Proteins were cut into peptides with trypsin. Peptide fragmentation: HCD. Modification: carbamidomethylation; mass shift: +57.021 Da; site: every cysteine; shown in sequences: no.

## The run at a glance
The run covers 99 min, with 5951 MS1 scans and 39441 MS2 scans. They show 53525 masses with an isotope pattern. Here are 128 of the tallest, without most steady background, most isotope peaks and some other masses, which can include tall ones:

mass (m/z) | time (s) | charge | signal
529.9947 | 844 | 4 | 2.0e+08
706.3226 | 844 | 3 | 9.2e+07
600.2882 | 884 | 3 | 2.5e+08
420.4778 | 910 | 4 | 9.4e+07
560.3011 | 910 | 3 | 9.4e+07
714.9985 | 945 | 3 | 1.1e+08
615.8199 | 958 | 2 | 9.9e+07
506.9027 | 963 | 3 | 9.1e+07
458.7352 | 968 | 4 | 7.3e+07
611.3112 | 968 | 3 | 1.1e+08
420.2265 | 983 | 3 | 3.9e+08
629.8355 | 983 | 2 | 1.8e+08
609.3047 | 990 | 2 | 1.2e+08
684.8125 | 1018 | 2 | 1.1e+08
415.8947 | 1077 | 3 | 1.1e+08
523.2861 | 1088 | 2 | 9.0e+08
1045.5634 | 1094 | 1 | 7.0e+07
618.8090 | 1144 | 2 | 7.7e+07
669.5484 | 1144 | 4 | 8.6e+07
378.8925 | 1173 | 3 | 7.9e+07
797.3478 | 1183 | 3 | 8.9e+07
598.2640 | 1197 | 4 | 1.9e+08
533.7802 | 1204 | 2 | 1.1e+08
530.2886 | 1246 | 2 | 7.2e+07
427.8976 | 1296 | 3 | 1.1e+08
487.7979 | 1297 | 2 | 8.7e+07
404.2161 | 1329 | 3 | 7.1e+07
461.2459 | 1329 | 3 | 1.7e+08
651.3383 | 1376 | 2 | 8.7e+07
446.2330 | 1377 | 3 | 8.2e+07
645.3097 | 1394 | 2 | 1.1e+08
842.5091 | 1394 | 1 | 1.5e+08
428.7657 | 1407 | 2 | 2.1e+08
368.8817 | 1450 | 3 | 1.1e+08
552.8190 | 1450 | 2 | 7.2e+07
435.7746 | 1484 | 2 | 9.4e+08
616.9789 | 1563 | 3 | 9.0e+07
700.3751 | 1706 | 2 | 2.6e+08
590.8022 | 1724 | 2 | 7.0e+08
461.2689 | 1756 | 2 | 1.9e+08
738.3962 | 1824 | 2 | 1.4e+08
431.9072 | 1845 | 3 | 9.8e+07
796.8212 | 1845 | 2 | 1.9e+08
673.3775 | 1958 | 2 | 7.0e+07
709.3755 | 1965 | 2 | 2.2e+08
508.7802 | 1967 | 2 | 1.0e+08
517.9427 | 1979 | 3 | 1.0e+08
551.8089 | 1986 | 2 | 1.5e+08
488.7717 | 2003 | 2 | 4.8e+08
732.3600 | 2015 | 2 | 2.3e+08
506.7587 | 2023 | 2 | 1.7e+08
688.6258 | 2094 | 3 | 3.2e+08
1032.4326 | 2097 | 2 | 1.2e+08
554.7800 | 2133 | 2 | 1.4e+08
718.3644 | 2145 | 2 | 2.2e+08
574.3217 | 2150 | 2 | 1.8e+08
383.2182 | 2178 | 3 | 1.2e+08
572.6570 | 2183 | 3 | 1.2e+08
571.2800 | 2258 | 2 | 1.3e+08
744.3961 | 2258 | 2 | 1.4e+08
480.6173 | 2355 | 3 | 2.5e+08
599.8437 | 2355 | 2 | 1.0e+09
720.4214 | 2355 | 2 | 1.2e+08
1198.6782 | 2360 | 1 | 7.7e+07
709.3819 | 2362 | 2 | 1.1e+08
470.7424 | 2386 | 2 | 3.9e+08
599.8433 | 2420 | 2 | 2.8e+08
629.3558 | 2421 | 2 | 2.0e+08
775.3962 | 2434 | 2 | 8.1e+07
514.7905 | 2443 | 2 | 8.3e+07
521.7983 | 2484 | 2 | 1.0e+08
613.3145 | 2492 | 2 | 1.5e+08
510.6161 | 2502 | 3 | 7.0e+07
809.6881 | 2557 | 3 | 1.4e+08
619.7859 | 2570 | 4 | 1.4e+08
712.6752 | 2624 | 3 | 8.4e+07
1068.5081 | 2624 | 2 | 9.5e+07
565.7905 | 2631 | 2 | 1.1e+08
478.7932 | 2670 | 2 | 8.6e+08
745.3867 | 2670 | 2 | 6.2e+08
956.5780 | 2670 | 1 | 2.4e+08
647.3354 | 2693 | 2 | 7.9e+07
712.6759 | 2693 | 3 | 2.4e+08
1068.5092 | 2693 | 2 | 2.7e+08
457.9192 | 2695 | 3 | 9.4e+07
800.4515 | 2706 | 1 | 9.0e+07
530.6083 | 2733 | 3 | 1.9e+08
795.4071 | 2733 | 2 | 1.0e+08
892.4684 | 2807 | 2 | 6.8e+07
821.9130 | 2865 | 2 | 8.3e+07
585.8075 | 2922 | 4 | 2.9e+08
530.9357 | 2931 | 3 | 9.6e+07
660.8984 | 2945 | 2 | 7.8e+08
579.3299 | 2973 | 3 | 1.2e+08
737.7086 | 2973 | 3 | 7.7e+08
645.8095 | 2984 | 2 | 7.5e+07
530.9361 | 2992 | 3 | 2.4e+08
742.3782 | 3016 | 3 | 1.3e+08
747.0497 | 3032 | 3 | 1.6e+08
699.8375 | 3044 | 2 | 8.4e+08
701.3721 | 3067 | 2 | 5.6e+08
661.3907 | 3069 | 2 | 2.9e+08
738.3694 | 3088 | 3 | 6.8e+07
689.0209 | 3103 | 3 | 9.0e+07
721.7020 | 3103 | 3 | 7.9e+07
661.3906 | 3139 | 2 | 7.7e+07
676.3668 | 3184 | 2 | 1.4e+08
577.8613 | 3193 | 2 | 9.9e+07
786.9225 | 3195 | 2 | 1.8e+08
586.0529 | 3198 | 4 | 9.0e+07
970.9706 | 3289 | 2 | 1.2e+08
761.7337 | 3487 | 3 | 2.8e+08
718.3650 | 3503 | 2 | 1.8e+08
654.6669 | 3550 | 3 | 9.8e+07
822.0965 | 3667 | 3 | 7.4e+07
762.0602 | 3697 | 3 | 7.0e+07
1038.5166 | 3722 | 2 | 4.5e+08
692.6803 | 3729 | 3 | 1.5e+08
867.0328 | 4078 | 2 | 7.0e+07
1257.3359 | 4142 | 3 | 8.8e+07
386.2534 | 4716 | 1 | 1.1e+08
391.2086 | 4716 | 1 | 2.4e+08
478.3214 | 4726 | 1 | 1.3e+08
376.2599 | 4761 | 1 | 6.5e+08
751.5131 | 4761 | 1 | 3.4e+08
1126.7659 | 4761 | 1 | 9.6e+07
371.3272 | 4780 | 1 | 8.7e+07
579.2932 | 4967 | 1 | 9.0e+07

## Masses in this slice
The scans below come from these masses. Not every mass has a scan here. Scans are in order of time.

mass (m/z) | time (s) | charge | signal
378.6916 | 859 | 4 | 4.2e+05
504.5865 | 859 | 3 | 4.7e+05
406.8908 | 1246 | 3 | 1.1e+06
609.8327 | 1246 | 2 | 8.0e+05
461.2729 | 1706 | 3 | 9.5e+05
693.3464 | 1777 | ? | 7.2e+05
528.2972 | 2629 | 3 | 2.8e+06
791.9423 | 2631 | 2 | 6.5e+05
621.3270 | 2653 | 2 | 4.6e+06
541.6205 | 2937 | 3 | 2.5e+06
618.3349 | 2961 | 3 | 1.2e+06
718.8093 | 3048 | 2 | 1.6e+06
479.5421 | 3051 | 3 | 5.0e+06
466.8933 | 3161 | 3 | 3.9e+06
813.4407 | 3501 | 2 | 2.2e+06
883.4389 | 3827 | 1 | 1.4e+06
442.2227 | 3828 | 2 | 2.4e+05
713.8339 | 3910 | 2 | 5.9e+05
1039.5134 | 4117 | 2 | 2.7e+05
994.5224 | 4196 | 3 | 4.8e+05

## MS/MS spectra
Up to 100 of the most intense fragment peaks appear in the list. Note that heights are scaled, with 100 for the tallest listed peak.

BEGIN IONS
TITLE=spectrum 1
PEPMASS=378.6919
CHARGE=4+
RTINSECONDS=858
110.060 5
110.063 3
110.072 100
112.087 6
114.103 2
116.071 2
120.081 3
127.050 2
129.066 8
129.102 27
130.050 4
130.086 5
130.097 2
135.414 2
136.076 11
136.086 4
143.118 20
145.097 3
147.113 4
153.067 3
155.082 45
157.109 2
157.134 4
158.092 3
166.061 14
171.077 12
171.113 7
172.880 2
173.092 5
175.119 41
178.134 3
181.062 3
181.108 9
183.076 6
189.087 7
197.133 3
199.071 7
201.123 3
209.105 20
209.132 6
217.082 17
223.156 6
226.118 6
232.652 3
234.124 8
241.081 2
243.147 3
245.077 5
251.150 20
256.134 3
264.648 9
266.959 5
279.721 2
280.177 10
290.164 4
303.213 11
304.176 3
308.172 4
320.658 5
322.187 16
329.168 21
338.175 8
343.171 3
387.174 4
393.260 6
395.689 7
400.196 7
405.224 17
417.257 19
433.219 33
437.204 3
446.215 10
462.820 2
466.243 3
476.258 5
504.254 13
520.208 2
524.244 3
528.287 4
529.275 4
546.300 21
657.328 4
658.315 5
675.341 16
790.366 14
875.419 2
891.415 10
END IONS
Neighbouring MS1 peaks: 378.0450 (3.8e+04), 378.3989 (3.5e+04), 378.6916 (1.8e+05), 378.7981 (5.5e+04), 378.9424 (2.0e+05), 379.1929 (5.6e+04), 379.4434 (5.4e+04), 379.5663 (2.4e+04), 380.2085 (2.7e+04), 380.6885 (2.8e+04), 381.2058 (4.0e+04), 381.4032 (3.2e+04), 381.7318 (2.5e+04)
Rank 1: EALHAVTDEENKR
Reliability: confident
Peak identities:
imm. H 110.072
imm. R-17 112.087
AV-28 internal 143.118
y1-18 157.109
y1-17 158.092
AV internal 171.113
a2 173.092
y1 175.119
HA-28 internal 181.108
b2-18 183.076
TD-28 internal 189.087
TD-18 internal 199.071
VT internal 201.123
HA internal 209.105
y3(2+) 209.132
TD internal 217.082
LH-28 internal 223.156
b4(2+) 226.118
NK internal 243.147
DE internal 245.077
LH internal 251.150
y4-18(2+) 264.648
y2 303.213
HAV internal 308.172
ALH internal 322.187
y5-18(2+) 329.168
y5(2+) 338.175
y6-17(2+) 387.174
y6(2+) 395.689
y10(3+) 400.196
y3 417.257
b4-18 433.219
y7-18(2+) 437.204
y7(2+) 446.215
b5-18 504.254
y4-18 528.287
y4-17 529.275
y4 546.300
y5-18 657.328
y5-17 658.315
y5 675.341
y6 790.366
y7 891.415

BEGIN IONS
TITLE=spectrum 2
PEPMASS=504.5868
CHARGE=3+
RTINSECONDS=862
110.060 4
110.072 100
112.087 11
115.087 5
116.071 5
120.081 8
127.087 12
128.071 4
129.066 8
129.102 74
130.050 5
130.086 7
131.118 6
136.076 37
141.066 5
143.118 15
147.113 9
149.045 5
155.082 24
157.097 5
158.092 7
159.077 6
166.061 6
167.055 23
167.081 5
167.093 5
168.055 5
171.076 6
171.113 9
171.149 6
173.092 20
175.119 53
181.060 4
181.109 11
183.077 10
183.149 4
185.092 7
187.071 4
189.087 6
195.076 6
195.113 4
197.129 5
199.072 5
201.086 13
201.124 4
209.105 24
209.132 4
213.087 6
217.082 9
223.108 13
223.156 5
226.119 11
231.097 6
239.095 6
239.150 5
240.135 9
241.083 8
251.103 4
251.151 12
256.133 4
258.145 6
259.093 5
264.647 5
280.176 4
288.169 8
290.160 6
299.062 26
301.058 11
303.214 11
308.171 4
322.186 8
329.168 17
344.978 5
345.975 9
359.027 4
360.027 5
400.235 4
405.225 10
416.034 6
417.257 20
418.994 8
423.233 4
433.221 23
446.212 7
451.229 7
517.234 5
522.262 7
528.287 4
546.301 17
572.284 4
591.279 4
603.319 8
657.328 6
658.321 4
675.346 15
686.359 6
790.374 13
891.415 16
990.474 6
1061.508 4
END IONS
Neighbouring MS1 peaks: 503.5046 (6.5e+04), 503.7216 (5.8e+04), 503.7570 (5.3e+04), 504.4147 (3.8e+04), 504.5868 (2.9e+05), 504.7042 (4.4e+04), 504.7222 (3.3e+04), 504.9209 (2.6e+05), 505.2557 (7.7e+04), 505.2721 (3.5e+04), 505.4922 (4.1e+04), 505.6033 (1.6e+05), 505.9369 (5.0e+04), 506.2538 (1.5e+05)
Same neutral mass as scan 1, at another charge and at about the same time. The peaks in common include that scan's y2, y3, y3(2+), y4, y5, y6, y7 and y7(2+).
Rank 1: EALHAVTDEENKR
Reliability: confident
Peak identities:
imm. H 110.072
imm. R-17 112.087
y1-17 158.092
a2 173.092
y1 175.119
b2-18 183.077
b2 201.086
y3(2+) 209.132
b4(2+) 226.119
y4-18(2+) 264.647
y2 303.214
HAV internal 308.171
ALH internal 322.186
y5-18(2+) 329.168
y3-17 400.235
y3 417.257
a4 423.233
b4-18 433.221
y7(2+) 446.212
b4 451.229
b5 522.262
y4-18 528.287
y4 546.301
y10-17(2+) 591.279
b6-18 603.319
y5-18 657.328
y5-17 658.321
y5 675.346
y6 790.374
y7 891.415
y8 990.474
y9 1061.508

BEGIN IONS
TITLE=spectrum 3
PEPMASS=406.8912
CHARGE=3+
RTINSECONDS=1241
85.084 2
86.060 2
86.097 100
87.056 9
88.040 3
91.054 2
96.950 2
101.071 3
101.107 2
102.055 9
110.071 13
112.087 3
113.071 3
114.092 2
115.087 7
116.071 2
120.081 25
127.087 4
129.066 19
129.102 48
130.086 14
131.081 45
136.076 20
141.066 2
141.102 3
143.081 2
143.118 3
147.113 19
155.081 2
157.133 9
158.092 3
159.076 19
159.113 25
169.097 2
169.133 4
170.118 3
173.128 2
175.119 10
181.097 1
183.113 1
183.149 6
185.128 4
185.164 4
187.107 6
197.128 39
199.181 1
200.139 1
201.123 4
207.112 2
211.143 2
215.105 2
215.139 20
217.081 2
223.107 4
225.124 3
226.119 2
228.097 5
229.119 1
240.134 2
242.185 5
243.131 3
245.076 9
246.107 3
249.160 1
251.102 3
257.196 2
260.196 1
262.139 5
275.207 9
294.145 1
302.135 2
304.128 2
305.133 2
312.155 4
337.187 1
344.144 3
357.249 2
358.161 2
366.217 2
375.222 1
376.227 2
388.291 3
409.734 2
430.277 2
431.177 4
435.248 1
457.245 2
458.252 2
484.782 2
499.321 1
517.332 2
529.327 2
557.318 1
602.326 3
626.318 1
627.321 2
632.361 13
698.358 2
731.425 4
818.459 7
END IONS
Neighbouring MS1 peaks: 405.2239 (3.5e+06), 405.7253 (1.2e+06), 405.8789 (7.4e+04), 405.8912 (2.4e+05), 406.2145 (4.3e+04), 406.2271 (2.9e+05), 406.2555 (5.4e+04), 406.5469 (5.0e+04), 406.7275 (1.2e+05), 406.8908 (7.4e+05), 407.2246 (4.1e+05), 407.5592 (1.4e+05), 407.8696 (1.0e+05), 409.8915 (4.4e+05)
Rank 1: EISASVDELKK
Reliability: confident
Peak identities:
imm. L/I 86.097
imm. D 88.040
imm. K 101.107
a1 102.055
y1-18 129.102
y1-17 130.086
y1 147.113
a2 215.139
b2-18 225.124
SAS-18 internal 228.097
b2 243.131
SAS internal 246.107
y2-18 257.196
y2 275.207
SVD internal 302.135
b3-18 312.155
VDE internal 344.144
DEL internal 358.161
y6(2+) 366.217
y3 388.291
y7(2+) 409.734
SVDE internal 431.177
y4-18 499.321
y4 517.332
y5 632.361
y6 731.425
y7 818.459

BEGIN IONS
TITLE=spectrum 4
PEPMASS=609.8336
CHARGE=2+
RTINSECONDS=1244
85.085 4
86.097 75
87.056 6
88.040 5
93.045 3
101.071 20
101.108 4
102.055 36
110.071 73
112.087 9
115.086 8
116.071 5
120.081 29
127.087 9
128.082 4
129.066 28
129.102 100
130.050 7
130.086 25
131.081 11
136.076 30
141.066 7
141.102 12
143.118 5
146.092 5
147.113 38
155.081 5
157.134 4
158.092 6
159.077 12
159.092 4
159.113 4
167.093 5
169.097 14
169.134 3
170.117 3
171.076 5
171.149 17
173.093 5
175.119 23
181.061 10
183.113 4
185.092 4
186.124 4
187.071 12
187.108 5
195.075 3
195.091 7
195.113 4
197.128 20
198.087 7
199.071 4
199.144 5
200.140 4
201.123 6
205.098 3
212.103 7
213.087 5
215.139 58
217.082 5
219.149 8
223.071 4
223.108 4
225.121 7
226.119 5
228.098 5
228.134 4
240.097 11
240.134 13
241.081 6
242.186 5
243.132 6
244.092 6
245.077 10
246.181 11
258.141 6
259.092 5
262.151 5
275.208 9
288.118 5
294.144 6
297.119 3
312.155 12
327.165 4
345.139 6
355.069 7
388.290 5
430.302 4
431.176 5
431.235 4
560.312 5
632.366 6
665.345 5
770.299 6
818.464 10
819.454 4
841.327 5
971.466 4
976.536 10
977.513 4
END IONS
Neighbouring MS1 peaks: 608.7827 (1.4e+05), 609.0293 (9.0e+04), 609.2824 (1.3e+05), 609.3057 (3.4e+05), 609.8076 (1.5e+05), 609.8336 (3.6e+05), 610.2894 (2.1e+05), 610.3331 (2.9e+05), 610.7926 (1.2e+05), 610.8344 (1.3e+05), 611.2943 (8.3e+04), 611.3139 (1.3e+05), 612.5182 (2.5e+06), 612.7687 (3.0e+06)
Same neutral mass as scan 3, in a different charge state and at about the same time. Recurring here: scan 3's b2, y1, y2, y3, y5 and y7.
Rank 1: EISASVDELKK
Reliability: confident
Peak identities:
imm. L/I 86.097
imm. D 88.040
imm. K 101.108
a1 102.055
y1-18 129.102
y1-17 130.086
y1 147.113
a2 215.139
b2-18 225.121
b2 243.132
y2 275.208
b3-18 312.155
y3 388.290
SVDE internal 431.176
y5 632.366
y7 818.464
y9 976.536

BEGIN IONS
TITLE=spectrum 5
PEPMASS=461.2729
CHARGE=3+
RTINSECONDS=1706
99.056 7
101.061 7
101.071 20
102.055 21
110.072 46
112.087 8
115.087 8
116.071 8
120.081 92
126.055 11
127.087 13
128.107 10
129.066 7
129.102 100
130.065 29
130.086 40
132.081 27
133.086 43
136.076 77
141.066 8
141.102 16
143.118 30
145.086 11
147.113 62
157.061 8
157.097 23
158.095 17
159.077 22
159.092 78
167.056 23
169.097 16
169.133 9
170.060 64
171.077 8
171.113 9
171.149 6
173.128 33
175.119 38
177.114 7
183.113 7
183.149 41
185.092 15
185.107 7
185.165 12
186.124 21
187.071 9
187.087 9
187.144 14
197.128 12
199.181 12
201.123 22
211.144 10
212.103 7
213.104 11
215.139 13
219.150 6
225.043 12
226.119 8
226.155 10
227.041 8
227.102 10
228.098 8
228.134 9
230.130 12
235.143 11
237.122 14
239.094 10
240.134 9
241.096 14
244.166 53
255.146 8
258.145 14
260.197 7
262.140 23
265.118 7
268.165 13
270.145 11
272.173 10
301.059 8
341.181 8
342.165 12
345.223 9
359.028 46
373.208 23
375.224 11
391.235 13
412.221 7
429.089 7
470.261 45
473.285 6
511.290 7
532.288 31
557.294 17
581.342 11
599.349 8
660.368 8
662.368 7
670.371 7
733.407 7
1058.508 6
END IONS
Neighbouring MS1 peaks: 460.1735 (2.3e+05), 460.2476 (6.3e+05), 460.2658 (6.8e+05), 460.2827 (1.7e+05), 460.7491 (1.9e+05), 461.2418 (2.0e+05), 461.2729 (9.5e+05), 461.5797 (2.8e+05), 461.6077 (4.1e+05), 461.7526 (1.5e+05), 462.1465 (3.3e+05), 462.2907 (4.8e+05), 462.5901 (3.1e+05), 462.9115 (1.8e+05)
Rank 1: no peptide assigned

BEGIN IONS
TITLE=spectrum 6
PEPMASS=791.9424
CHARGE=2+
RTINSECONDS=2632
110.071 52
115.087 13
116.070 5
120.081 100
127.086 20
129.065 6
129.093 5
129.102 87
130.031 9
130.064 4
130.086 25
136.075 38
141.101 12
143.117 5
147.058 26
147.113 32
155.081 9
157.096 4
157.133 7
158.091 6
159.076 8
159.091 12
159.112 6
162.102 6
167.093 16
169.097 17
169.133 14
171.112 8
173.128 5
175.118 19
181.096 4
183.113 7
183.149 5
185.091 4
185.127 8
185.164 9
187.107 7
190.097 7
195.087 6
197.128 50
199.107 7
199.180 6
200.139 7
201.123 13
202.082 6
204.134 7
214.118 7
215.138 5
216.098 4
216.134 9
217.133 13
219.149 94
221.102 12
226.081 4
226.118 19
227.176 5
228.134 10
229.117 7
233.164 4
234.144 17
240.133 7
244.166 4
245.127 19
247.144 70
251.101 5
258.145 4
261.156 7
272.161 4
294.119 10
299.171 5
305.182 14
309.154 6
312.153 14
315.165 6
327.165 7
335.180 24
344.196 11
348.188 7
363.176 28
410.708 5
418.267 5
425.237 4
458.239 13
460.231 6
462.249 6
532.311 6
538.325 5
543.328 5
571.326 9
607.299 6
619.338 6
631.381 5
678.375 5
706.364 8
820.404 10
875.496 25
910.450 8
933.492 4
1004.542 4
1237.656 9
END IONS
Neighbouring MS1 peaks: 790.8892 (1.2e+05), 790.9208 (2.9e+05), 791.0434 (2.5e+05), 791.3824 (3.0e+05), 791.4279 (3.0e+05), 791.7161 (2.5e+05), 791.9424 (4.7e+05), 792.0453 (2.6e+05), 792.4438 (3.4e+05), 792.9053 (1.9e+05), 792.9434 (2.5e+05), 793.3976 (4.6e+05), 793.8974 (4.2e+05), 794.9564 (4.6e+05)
Rank 1: FVVPAGHPFVNIASK
Reliability: confident
Peak identities:
imm. H 110.071
imm. F 120.081
y1-18 129.102
y1-17 130.086
y1 147.113
y2-18 216.134
a2 219.149
PAG internal 226.118
y2 234.144
b2 247.144
IAS internal 272.161
NIA internal 299.171
y3 305.182
PFV internal 344.196
PAGH internal 363.176
y4 418.267
PFVN internal 458.239
PAGHP internal 460.231
y5 532.311
a6 543.328
b6 571.326
PAGHPF internal 607.299
y12(2+) 619.338
y6 631.381
y8 875.496
y12 1237.656

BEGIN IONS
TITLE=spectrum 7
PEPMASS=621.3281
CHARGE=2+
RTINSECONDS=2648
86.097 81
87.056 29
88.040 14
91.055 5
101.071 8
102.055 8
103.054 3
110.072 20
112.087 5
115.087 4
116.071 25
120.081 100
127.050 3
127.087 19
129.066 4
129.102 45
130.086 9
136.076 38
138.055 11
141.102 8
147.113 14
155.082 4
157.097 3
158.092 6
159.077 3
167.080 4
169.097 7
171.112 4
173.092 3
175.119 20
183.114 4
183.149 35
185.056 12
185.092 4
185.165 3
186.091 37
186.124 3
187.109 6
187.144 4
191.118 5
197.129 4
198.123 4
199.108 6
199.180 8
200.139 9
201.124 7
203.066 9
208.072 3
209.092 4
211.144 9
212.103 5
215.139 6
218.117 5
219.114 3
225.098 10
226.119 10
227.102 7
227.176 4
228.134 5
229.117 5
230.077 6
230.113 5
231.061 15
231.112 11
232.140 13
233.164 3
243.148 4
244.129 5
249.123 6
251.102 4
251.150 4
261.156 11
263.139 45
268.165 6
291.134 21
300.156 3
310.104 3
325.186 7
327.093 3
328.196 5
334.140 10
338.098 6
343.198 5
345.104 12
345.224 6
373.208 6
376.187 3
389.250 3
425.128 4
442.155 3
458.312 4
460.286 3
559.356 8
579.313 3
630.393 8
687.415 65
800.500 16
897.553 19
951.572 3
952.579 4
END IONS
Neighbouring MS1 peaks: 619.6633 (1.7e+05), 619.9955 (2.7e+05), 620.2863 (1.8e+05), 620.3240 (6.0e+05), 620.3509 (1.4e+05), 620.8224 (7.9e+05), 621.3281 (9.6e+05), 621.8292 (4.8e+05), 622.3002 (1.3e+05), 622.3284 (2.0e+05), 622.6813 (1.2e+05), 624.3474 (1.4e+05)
Rank 1: DDNPIGATLIGR
Reliability: confident
Peak identities:
imm. L/I 86.097
imm. N 87.056
a1 88.040
imm. R-17 112.087
y1-17 158.092
y1 175.119
a2 203.066
GAT-18 internal 212.103
GAT internal 230.113
b2 231.061
y2 232.140
PIG internal 268.165
NPI internal 325.186
b3-18 327.093
y3-17 328.196
IGAT internal 343.198
b3 345.104
y3 345.224
b4-17 425.128
b4 442.155
y4 458.312
y5 559.356
y6 630.393
y7 687.415
y8 800.500
y9 897.553

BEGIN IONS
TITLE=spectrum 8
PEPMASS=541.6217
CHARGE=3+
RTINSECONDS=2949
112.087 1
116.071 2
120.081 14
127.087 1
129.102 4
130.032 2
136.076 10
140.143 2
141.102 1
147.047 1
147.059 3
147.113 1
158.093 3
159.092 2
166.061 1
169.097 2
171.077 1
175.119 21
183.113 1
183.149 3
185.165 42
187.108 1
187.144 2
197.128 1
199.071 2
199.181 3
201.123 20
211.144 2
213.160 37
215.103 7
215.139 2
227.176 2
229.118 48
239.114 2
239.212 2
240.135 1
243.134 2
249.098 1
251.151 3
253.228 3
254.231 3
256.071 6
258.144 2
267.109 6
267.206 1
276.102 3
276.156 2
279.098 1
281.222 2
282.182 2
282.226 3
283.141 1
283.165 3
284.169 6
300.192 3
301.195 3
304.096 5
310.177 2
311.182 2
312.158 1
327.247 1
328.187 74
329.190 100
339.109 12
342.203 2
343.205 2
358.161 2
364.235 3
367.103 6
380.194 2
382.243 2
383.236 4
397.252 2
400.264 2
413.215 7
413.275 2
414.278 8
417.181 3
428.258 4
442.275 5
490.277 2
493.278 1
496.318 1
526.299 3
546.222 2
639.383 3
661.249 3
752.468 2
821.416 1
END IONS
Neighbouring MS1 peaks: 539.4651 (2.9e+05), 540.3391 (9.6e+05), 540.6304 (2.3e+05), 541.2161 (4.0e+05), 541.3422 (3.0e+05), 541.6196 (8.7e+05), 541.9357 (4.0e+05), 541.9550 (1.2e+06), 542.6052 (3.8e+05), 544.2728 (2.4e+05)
Rank 1: CE[Methyl]LEDPLIIIHEK
Reliability: doubtful
Alternative assignments: CE[Methyl]LEDPLILIHEK (doubtful)
I/L variants: identical fragment masses.
Peak identities (best match):
y1-18 129.102
y1 147.113
y2-18 258.144
a2 276.102
y2 276.156
b2 304.096
y3 413.215
b3 417.181
y4 526.299
b4 546.222
y5 639.383
b5 661.249
y6 752.468

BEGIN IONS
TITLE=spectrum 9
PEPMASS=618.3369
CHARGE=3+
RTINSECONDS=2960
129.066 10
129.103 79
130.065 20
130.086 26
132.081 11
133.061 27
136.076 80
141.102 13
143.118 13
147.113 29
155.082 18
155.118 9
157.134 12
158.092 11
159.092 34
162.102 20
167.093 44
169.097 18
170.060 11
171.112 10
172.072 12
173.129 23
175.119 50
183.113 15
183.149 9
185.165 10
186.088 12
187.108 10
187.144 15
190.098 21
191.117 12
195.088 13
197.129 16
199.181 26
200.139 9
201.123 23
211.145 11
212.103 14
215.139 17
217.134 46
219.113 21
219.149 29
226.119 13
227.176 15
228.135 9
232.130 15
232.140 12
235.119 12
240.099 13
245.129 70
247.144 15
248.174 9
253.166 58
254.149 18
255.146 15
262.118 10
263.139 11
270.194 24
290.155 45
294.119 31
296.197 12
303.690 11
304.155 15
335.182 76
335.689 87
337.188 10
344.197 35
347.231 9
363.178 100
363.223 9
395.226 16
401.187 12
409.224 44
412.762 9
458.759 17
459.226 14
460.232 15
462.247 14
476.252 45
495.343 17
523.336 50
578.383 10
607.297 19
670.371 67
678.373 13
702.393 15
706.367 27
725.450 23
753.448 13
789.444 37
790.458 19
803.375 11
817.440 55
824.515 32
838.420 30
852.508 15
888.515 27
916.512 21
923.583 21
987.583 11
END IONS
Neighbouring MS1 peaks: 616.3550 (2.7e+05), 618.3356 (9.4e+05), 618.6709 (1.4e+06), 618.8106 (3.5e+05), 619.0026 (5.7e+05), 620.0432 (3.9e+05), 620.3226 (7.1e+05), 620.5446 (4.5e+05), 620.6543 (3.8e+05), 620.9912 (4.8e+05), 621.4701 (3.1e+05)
Rank 1: LRPGVM[Oxidation]FVVPAGHPFVN
Reliability: confident
Peak identities:
y1 133.061
b3-18(2+) 175.119
PAG internal 226.119
y2 232.130
b2-17 253.166
PGV internal 254.149
b2 270.194
VVP internal 296.197
b6(2+) 335.689
PFV internal 344.197
PAGH internal 363.178
PGVM[Oxidation] internal 401.187
b7(2+) 409.224
b8(2+) 458.759
y4-17 459.226
PAGHP internal 460.232
y4 476.252
a5 495.343
b5 523.336
PAGHPF internal 607.297
b6 670.371
b7-64 753.448
a7 789.444
b7 817.440
y8 838.420
b8-64 852.508
a8 888.515
b8 916.512

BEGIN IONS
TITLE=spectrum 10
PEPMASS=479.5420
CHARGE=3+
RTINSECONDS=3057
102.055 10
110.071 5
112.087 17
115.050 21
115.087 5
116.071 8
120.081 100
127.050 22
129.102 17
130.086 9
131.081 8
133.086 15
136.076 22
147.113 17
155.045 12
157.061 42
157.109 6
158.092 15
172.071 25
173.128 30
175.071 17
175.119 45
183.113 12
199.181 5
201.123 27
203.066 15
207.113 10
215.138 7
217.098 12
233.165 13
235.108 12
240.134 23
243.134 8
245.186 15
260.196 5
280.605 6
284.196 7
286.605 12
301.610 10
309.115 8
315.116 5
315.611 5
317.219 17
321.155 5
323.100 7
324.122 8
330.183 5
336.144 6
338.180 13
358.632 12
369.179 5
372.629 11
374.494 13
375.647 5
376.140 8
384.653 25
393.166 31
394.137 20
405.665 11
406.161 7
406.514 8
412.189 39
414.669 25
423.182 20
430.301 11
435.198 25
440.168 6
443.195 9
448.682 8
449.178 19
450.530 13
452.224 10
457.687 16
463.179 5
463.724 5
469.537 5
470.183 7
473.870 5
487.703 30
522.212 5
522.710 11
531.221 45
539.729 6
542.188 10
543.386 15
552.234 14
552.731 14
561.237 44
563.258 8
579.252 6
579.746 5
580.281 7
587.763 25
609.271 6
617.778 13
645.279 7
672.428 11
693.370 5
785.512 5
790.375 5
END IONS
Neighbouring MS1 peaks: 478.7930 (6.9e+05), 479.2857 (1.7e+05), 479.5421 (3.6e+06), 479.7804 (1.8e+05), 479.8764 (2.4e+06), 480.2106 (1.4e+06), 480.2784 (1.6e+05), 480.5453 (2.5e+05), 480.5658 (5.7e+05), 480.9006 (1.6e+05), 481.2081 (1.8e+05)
Rank 1: SDLFENLQNYR + a calcium ion in place of two protons (+37.947 Da) (site open)
Reliability: fairly confident
Peak identities:
imm. R-17 112.087
imm. F 120.081
imm. Y 136.076
y1-18 157.109
y1-17 158.092
a2 175.071
y1 175.119
b2 203.066
y2-17 321.155
y2 338.180
y8(3+) 374.494
y9(3+) 412.189
y3-17 435.198
y10(3+) 450.530
y3 452.224
precursor-17(3+) 473.870
y7(2+) 487.703
LFE[Cation:Ca]N internal 542.188
y8-18(2+) 552.234
y8-18(2+) 13C 552.731
y8(2+) 561.237
y4-17 563.258
y4 580.281
y9-17(2+) 609.271
y9(2+) 617.778
y5 693.370

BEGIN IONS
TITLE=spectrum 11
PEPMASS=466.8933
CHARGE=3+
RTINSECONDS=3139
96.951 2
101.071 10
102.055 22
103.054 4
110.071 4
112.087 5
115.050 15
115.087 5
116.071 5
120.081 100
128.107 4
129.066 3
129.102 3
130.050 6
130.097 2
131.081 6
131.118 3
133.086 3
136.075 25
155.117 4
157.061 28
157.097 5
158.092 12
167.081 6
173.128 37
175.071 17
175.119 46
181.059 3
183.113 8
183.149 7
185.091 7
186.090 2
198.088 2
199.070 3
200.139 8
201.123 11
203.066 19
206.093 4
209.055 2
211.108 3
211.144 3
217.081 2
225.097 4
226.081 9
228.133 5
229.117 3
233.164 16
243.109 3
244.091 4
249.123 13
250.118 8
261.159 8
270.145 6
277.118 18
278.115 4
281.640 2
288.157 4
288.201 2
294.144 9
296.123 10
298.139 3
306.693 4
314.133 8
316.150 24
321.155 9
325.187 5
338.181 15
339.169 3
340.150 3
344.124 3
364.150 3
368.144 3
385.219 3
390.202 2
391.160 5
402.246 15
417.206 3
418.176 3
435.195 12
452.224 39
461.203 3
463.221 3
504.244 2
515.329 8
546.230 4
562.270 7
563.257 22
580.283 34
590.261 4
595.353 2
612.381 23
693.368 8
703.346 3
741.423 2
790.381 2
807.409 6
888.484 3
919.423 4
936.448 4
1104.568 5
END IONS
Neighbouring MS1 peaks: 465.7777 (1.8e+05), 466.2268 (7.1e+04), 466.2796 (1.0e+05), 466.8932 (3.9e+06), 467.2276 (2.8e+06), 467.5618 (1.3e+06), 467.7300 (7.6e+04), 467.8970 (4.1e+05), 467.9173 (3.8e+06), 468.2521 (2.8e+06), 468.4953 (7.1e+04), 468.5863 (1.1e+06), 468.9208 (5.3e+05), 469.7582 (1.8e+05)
Relative to scan 10, this peptide measures about 37.95 Da lighter. Recurring here: that scan's b2, y1, y2, y3, y4 and y5.
Rank 1: SDLFENLQNYR
Reliability: confident
Peak identities:
imm. Q 101.071
imm. E 102.055
imm. R-17 112.087
imm. F 120.081
imm. Y 136.075
y1-17 158.092
a2 175.071
y1 175.119
NL-28 internal 200.139
DL-28 internal 201.123
b2 203.066
EN-18 internal 226.081
NL internal 228.133
DL internal 229.117
LF-28 internal 233.164
QN internal 243.109
EN internal 244.091
FE-28 internal 249.123
NY-28 internal 250.118
LF internal 261.159
FE internal 277.118
NY internal 278.115
a3 288.157
b3-18 298.139
b3 316.150
y2-17 321.155
y2 338.181
LFE internal 390.202
FEN internal 391.160
y3-17 435.195
y3 452.224
b4 463.221
LFEN internal 504.244
y4-18 562.270
y4-17 563.257
y4 580.283
y5 693.368
y6-17 790.381
y6 807.409
y7-17 919.423
y7 936.448

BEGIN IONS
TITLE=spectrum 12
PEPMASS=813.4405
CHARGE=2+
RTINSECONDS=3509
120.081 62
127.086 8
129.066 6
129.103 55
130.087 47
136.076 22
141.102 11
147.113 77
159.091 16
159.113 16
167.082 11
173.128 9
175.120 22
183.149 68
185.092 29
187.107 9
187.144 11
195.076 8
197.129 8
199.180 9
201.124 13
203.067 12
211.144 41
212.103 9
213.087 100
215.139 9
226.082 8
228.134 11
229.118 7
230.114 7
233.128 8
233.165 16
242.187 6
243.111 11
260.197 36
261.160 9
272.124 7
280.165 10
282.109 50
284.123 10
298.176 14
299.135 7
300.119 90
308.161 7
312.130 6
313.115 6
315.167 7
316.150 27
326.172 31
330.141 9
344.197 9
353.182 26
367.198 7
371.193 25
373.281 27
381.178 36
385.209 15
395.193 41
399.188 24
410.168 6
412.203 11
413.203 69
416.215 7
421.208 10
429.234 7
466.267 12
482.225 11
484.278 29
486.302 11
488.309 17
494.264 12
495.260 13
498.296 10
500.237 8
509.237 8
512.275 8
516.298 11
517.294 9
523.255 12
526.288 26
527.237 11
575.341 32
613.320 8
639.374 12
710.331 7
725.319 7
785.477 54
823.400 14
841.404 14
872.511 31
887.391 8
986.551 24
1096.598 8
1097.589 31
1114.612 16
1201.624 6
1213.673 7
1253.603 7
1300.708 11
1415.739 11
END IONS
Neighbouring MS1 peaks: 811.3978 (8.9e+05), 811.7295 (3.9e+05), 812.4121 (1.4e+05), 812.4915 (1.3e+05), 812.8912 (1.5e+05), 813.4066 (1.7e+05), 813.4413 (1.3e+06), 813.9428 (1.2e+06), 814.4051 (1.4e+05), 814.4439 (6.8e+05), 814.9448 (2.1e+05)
Rank 1: LPDSVQNSPISDLLK
Reliability: confident
Peak identities:
y1-18 129.103
y1-17 130.087
y1 147.113
a2 183.149
b2 211.144
y2-18 242.187
y2 260.197
PDS-18 internal 282.109
a3 298.176
NSP internal 299.135
PDS internal 300.119
b3-18 308.161
QNS-18 internal 312.130
SVQ internal 315.167
ISD internal 316.150
b3 326.172
QNS internal 330.141
y3 373.281
a4 385.209
b4-18 395.193
PDSV internal 399.188
b4 413.203
ISDL internal 429.234
a5 484.278
y4 488.309
b5-18 494.264
b5 512.275
PISDL internal 526.288
y5 575.341
PISDLL internal 639.374
y7 785.477
b8-18 823.400
b8 841.404
y8 872.511
y9 986.551
y10-18 1096.598
y10-17 1097.589
y10 1114.612
y11 1213.673
b12 1253.603
y12 1300.708
y13 1415.739

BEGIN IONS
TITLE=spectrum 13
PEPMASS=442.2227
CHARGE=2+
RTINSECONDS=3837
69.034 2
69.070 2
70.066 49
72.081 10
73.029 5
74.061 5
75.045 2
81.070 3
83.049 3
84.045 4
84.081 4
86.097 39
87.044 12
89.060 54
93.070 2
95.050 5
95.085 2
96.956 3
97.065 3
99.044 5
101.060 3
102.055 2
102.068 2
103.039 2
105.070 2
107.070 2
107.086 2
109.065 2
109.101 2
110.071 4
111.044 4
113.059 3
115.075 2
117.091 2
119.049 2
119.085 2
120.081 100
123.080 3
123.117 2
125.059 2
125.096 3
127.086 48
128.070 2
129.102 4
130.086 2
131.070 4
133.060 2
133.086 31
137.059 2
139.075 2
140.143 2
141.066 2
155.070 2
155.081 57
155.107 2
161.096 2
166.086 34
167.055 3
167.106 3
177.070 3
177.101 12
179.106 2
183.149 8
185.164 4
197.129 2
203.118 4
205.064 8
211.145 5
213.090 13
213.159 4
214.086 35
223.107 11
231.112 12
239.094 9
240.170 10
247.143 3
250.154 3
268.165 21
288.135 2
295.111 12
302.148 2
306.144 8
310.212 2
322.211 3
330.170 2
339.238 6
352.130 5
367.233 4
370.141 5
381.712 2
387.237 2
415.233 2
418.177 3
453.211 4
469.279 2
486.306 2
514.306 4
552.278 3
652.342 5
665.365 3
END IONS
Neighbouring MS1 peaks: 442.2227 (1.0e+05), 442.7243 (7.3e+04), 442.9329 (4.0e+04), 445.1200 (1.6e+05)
Rank 1: GPLVFM[Oxidation]GF
Reliability: confident
Peak identities:
imm. P 70.066
imm. V 72.081
imm. L/I 86.097
imm. F 120.081
a2 127.086
b2 155.081
y1 166.086
M[Oxidation]G-28 internal 177.070
PL-28 internal 183.149
LV-28 internal 185.164
M[Oxidation]G internal 205.064
PL internal 211.145
LV internal 213.159
y2 223.107
a3 240.170
VF internal 247.143
b3-18 250.154
b3 268.165
FM[Oxidation] internal 295.111
y3-64 306.144
PLV internal 310.212
a4 339.238
y3-18 352.130
b4 367.233
y3 370.141
y4-64 453.211
a5 486.306
b5 514.306
y5-64 552.278
y6-64 665.365

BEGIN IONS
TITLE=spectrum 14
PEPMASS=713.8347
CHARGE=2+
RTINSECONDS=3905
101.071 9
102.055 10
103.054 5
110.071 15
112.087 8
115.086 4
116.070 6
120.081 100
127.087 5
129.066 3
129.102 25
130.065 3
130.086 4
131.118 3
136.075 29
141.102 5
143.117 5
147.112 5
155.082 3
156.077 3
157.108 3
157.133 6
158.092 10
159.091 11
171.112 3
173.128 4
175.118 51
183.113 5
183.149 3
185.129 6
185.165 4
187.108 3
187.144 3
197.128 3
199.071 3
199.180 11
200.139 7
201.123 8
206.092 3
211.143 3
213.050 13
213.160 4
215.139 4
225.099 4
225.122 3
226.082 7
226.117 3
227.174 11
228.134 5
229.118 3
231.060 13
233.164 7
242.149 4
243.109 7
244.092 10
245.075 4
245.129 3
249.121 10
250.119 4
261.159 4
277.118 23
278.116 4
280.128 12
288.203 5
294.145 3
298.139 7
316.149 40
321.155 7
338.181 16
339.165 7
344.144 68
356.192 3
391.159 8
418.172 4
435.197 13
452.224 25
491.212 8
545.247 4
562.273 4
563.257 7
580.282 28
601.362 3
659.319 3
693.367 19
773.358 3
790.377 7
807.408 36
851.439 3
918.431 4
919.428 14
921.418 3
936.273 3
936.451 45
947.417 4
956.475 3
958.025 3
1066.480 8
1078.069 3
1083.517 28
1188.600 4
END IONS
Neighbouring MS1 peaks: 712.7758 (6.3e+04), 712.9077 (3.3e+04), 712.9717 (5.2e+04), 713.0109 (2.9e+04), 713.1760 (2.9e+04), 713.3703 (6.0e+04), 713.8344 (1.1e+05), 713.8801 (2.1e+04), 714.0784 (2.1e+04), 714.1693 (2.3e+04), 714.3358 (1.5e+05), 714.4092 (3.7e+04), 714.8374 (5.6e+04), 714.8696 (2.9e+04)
Compared with scan 11, this peptide measures about 28.00 Da heavier. Recurring here: scan 11's y1, y2, y3, y4, y5, y6 and y7. Moved by the same mass: that scan's b2 to 231.060, b3 to 344.144, b4 to 491.212.
Rank 1: [Formyl]-SDLFENLQNYR
Reliability: fairly confident
Peak identities:
imm. Q 101.071
imm. E 102.055
imm. R-17 112.087
imm. F 120.081
imm. Y 136.075
y1-18 157.108
y1-17 158.092
y1 175.118
NL-28 internal 200.139
DL-28 internal 201.123
b2-18 213.050
EN-18 internal 226.082
NL internal 228.134
DL internal 229.118
b2 231.060
LF-28 internal 233.164
LQ internal 242.149
QN internal 243.109
EN internal 244.092
FE-28 internal 249.121
LF internal 261.159
FE internal 277.118
a3 316.149
y2-17 321.155
y2 338.181
b3 344.144
NLQ internal 356.192
FEN internal 391.159
y3-17 435.197
y3 452.224
b4 491.212
y4-18 562.273
y4-17 563.257
y4 580.282
y5 693.367
y6-17 790.377
y6 807.408
y7-17 919.428
y7 936.451
y8 1083.517

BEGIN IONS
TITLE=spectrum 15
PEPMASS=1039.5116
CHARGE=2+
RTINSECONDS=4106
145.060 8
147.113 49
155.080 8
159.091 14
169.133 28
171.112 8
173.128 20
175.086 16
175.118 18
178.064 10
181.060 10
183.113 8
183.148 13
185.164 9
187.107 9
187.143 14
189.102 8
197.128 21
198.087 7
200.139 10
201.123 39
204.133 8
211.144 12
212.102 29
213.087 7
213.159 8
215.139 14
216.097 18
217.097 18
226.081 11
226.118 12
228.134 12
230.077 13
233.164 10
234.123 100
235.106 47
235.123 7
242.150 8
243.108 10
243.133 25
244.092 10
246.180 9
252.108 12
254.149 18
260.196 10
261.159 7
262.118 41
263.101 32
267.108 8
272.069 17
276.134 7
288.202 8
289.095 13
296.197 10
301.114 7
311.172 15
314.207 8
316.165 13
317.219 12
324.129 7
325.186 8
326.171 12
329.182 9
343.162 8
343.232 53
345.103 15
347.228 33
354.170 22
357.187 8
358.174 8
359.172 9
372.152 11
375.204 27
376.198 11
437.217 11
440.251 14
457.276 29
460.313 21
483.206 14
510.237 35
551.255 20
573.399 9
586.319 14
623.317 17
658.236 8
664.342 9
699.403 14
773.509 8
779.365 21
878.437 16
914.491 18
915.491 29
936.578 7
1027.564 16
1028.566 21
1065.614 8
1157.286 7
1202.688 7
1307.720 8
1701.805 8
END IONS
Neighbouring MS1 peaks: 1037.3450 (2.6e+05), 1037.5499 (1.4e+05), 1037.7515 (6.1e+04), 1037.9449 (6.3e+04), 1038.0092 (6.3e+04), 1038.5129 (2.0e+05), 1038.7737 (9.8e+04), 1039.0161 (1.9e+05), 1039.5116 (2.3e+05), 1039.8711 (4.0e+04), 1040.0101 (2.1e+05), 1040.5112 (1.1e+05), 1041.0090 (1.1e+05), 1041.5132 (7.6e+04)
Rank 1: [Gln->pyro-Glu]-QEIECQNQEYSLLLSIK
Reliability: fairly confident
Peak identities:
y1 147.113
a2 213.087
y2 260.196
a3 326.171
y3 347.228
b3 354.170
y4 460.313
b4 483.206
y5 573.399
y7 773.509
y8 936.578
y9 1065.614
y11 1307.720
Another precursor seems to contribute: NFLSGSDDNVISQIENPVK, 2+, precursor 1038.51. Ions: y2 246.180, b2 262.118, y3 343.232, b3 375.204, y4 457.276, y5 586.319, y6 699.403, y8 914.491

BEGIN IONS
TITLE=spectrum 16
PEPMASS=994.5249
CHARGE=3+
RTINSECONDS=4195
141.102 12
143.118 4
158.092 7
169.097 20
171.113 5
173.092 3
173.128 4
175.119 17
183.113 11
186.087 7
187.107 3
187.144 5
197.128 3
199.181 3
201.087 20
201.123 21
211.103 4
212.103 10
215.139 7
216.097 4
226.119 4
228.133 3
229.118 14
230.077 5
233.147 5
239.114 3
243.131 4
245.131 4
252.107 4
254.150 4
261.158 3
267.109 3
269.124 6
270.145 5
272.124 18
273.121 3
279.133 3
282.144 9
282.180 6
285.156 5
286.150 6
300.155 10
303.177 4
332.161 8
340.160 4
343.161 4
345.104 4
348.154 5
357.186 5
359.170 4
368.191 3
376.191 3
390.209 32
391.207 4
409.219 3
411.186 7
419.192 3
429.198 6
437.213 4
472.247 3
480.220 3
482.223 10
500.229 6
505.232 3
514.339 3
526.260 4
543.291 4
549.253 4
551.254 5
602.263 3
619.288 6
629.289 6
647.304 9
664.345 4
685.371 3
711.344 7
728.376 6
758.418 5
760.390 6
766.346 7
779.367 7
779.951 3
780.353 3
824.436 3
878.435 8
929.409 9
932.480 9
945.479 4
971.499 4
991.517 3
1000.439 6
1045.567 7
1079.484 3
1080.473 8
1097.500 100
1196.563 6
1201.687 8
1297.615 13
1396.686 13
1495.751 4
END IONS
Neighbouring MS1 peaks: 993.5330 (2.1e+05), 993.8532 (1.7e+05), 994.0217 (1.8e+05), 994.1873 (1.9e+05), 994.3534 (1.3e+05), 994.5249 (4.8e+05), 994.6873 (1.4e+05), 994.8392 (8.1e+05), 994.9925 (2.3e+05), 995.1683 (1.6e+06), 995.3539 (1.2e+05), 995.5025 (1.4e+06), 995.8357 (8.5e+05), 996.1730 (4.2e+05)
Rank 1: EVAEAFLGRTVKNAVVTVPAYFNDSQR
Reliability: confident
Peak identities:
PA-28 internal 141.102
VA-28 internal 143.118
y1-17 158.092
PA internal 169.097
VA internal 171.113
AE-28 internal 173.092
y1 175.119
NA internal 186.087
VP internal 197.128
AE internal 201.087
a2 201.123
SQ internal 216.097
b2 229.118
ND internal 230.077
FL internal 261.158
AEA internal 272.124
b3-18 282.144
NAV internal 285.156
y2-17 286.150
b3 300.155
y2 303.177
PAY internal 332.161
EAF internal 348.154
y3 390.209
b4-18 411.186
AEAF internal 419.192
b4 429.198
b5-18 482.223
b5 500.229
y4 505.232
y9(2+) 549.253
b6-18 629.289
b6 647.304
b7 760.390
y6 766.346
y7 929.409
y8 1000.439
y9-18 1079.484
y9-17 1080.473
y9 1097.500
y10 1196.563
y11 1297.615
y12 1396.686
y13 1495.751

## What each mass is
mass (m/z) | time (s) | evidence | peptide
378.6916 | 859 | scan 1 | EALHAVTDEENKR
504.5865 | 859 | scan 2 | EALHAVTDEENKR
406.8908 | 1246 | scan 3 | EISASVDELKK
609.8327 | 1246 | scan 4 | EISASVDELKK
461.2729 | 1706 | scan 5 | unassigned
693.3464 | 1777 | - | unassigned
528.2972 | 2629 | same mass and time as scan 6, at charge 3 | FVVPAGHPFVNIASK
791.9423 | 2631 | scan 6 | FVVPAGHPFVNIASK
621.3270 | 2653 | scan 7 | DDNPIGATLIGR
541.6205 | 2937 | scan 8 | CE[Methyl]LEDPLIIIHEK (only a guess)
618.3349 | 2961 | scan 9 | LRPGVM[Oxidation]FVVPAGHPFVN
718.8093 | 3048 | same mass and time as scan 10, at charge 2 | SDLFENLQNYR plus a calcium ion in place of two protons (+37.947 Da), site not determined
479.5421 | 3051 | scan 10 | SDLFENLQNYR and a calcium ion in place of two protons (+37.947 Da), position not fixed by the fragments
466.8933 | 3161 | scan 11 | SDLFENLQNYR
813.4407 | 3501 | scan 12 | LPDSVQNSPISDLLK
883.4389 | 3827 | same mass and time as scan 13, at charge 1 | GPLVFM[Oxidation]GF
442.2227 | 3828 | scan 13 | GPLVFM[Oxidation]GF
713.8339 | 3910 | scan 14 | [Formyl]-SDLFENLQNYR
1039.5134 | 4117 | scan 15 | [Gln->pyro-Glu]-QEIECQNQEYSLLLSIK
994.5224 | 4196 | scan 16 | EVAEAFLGRTVKNAVVTVPAYFNDSQR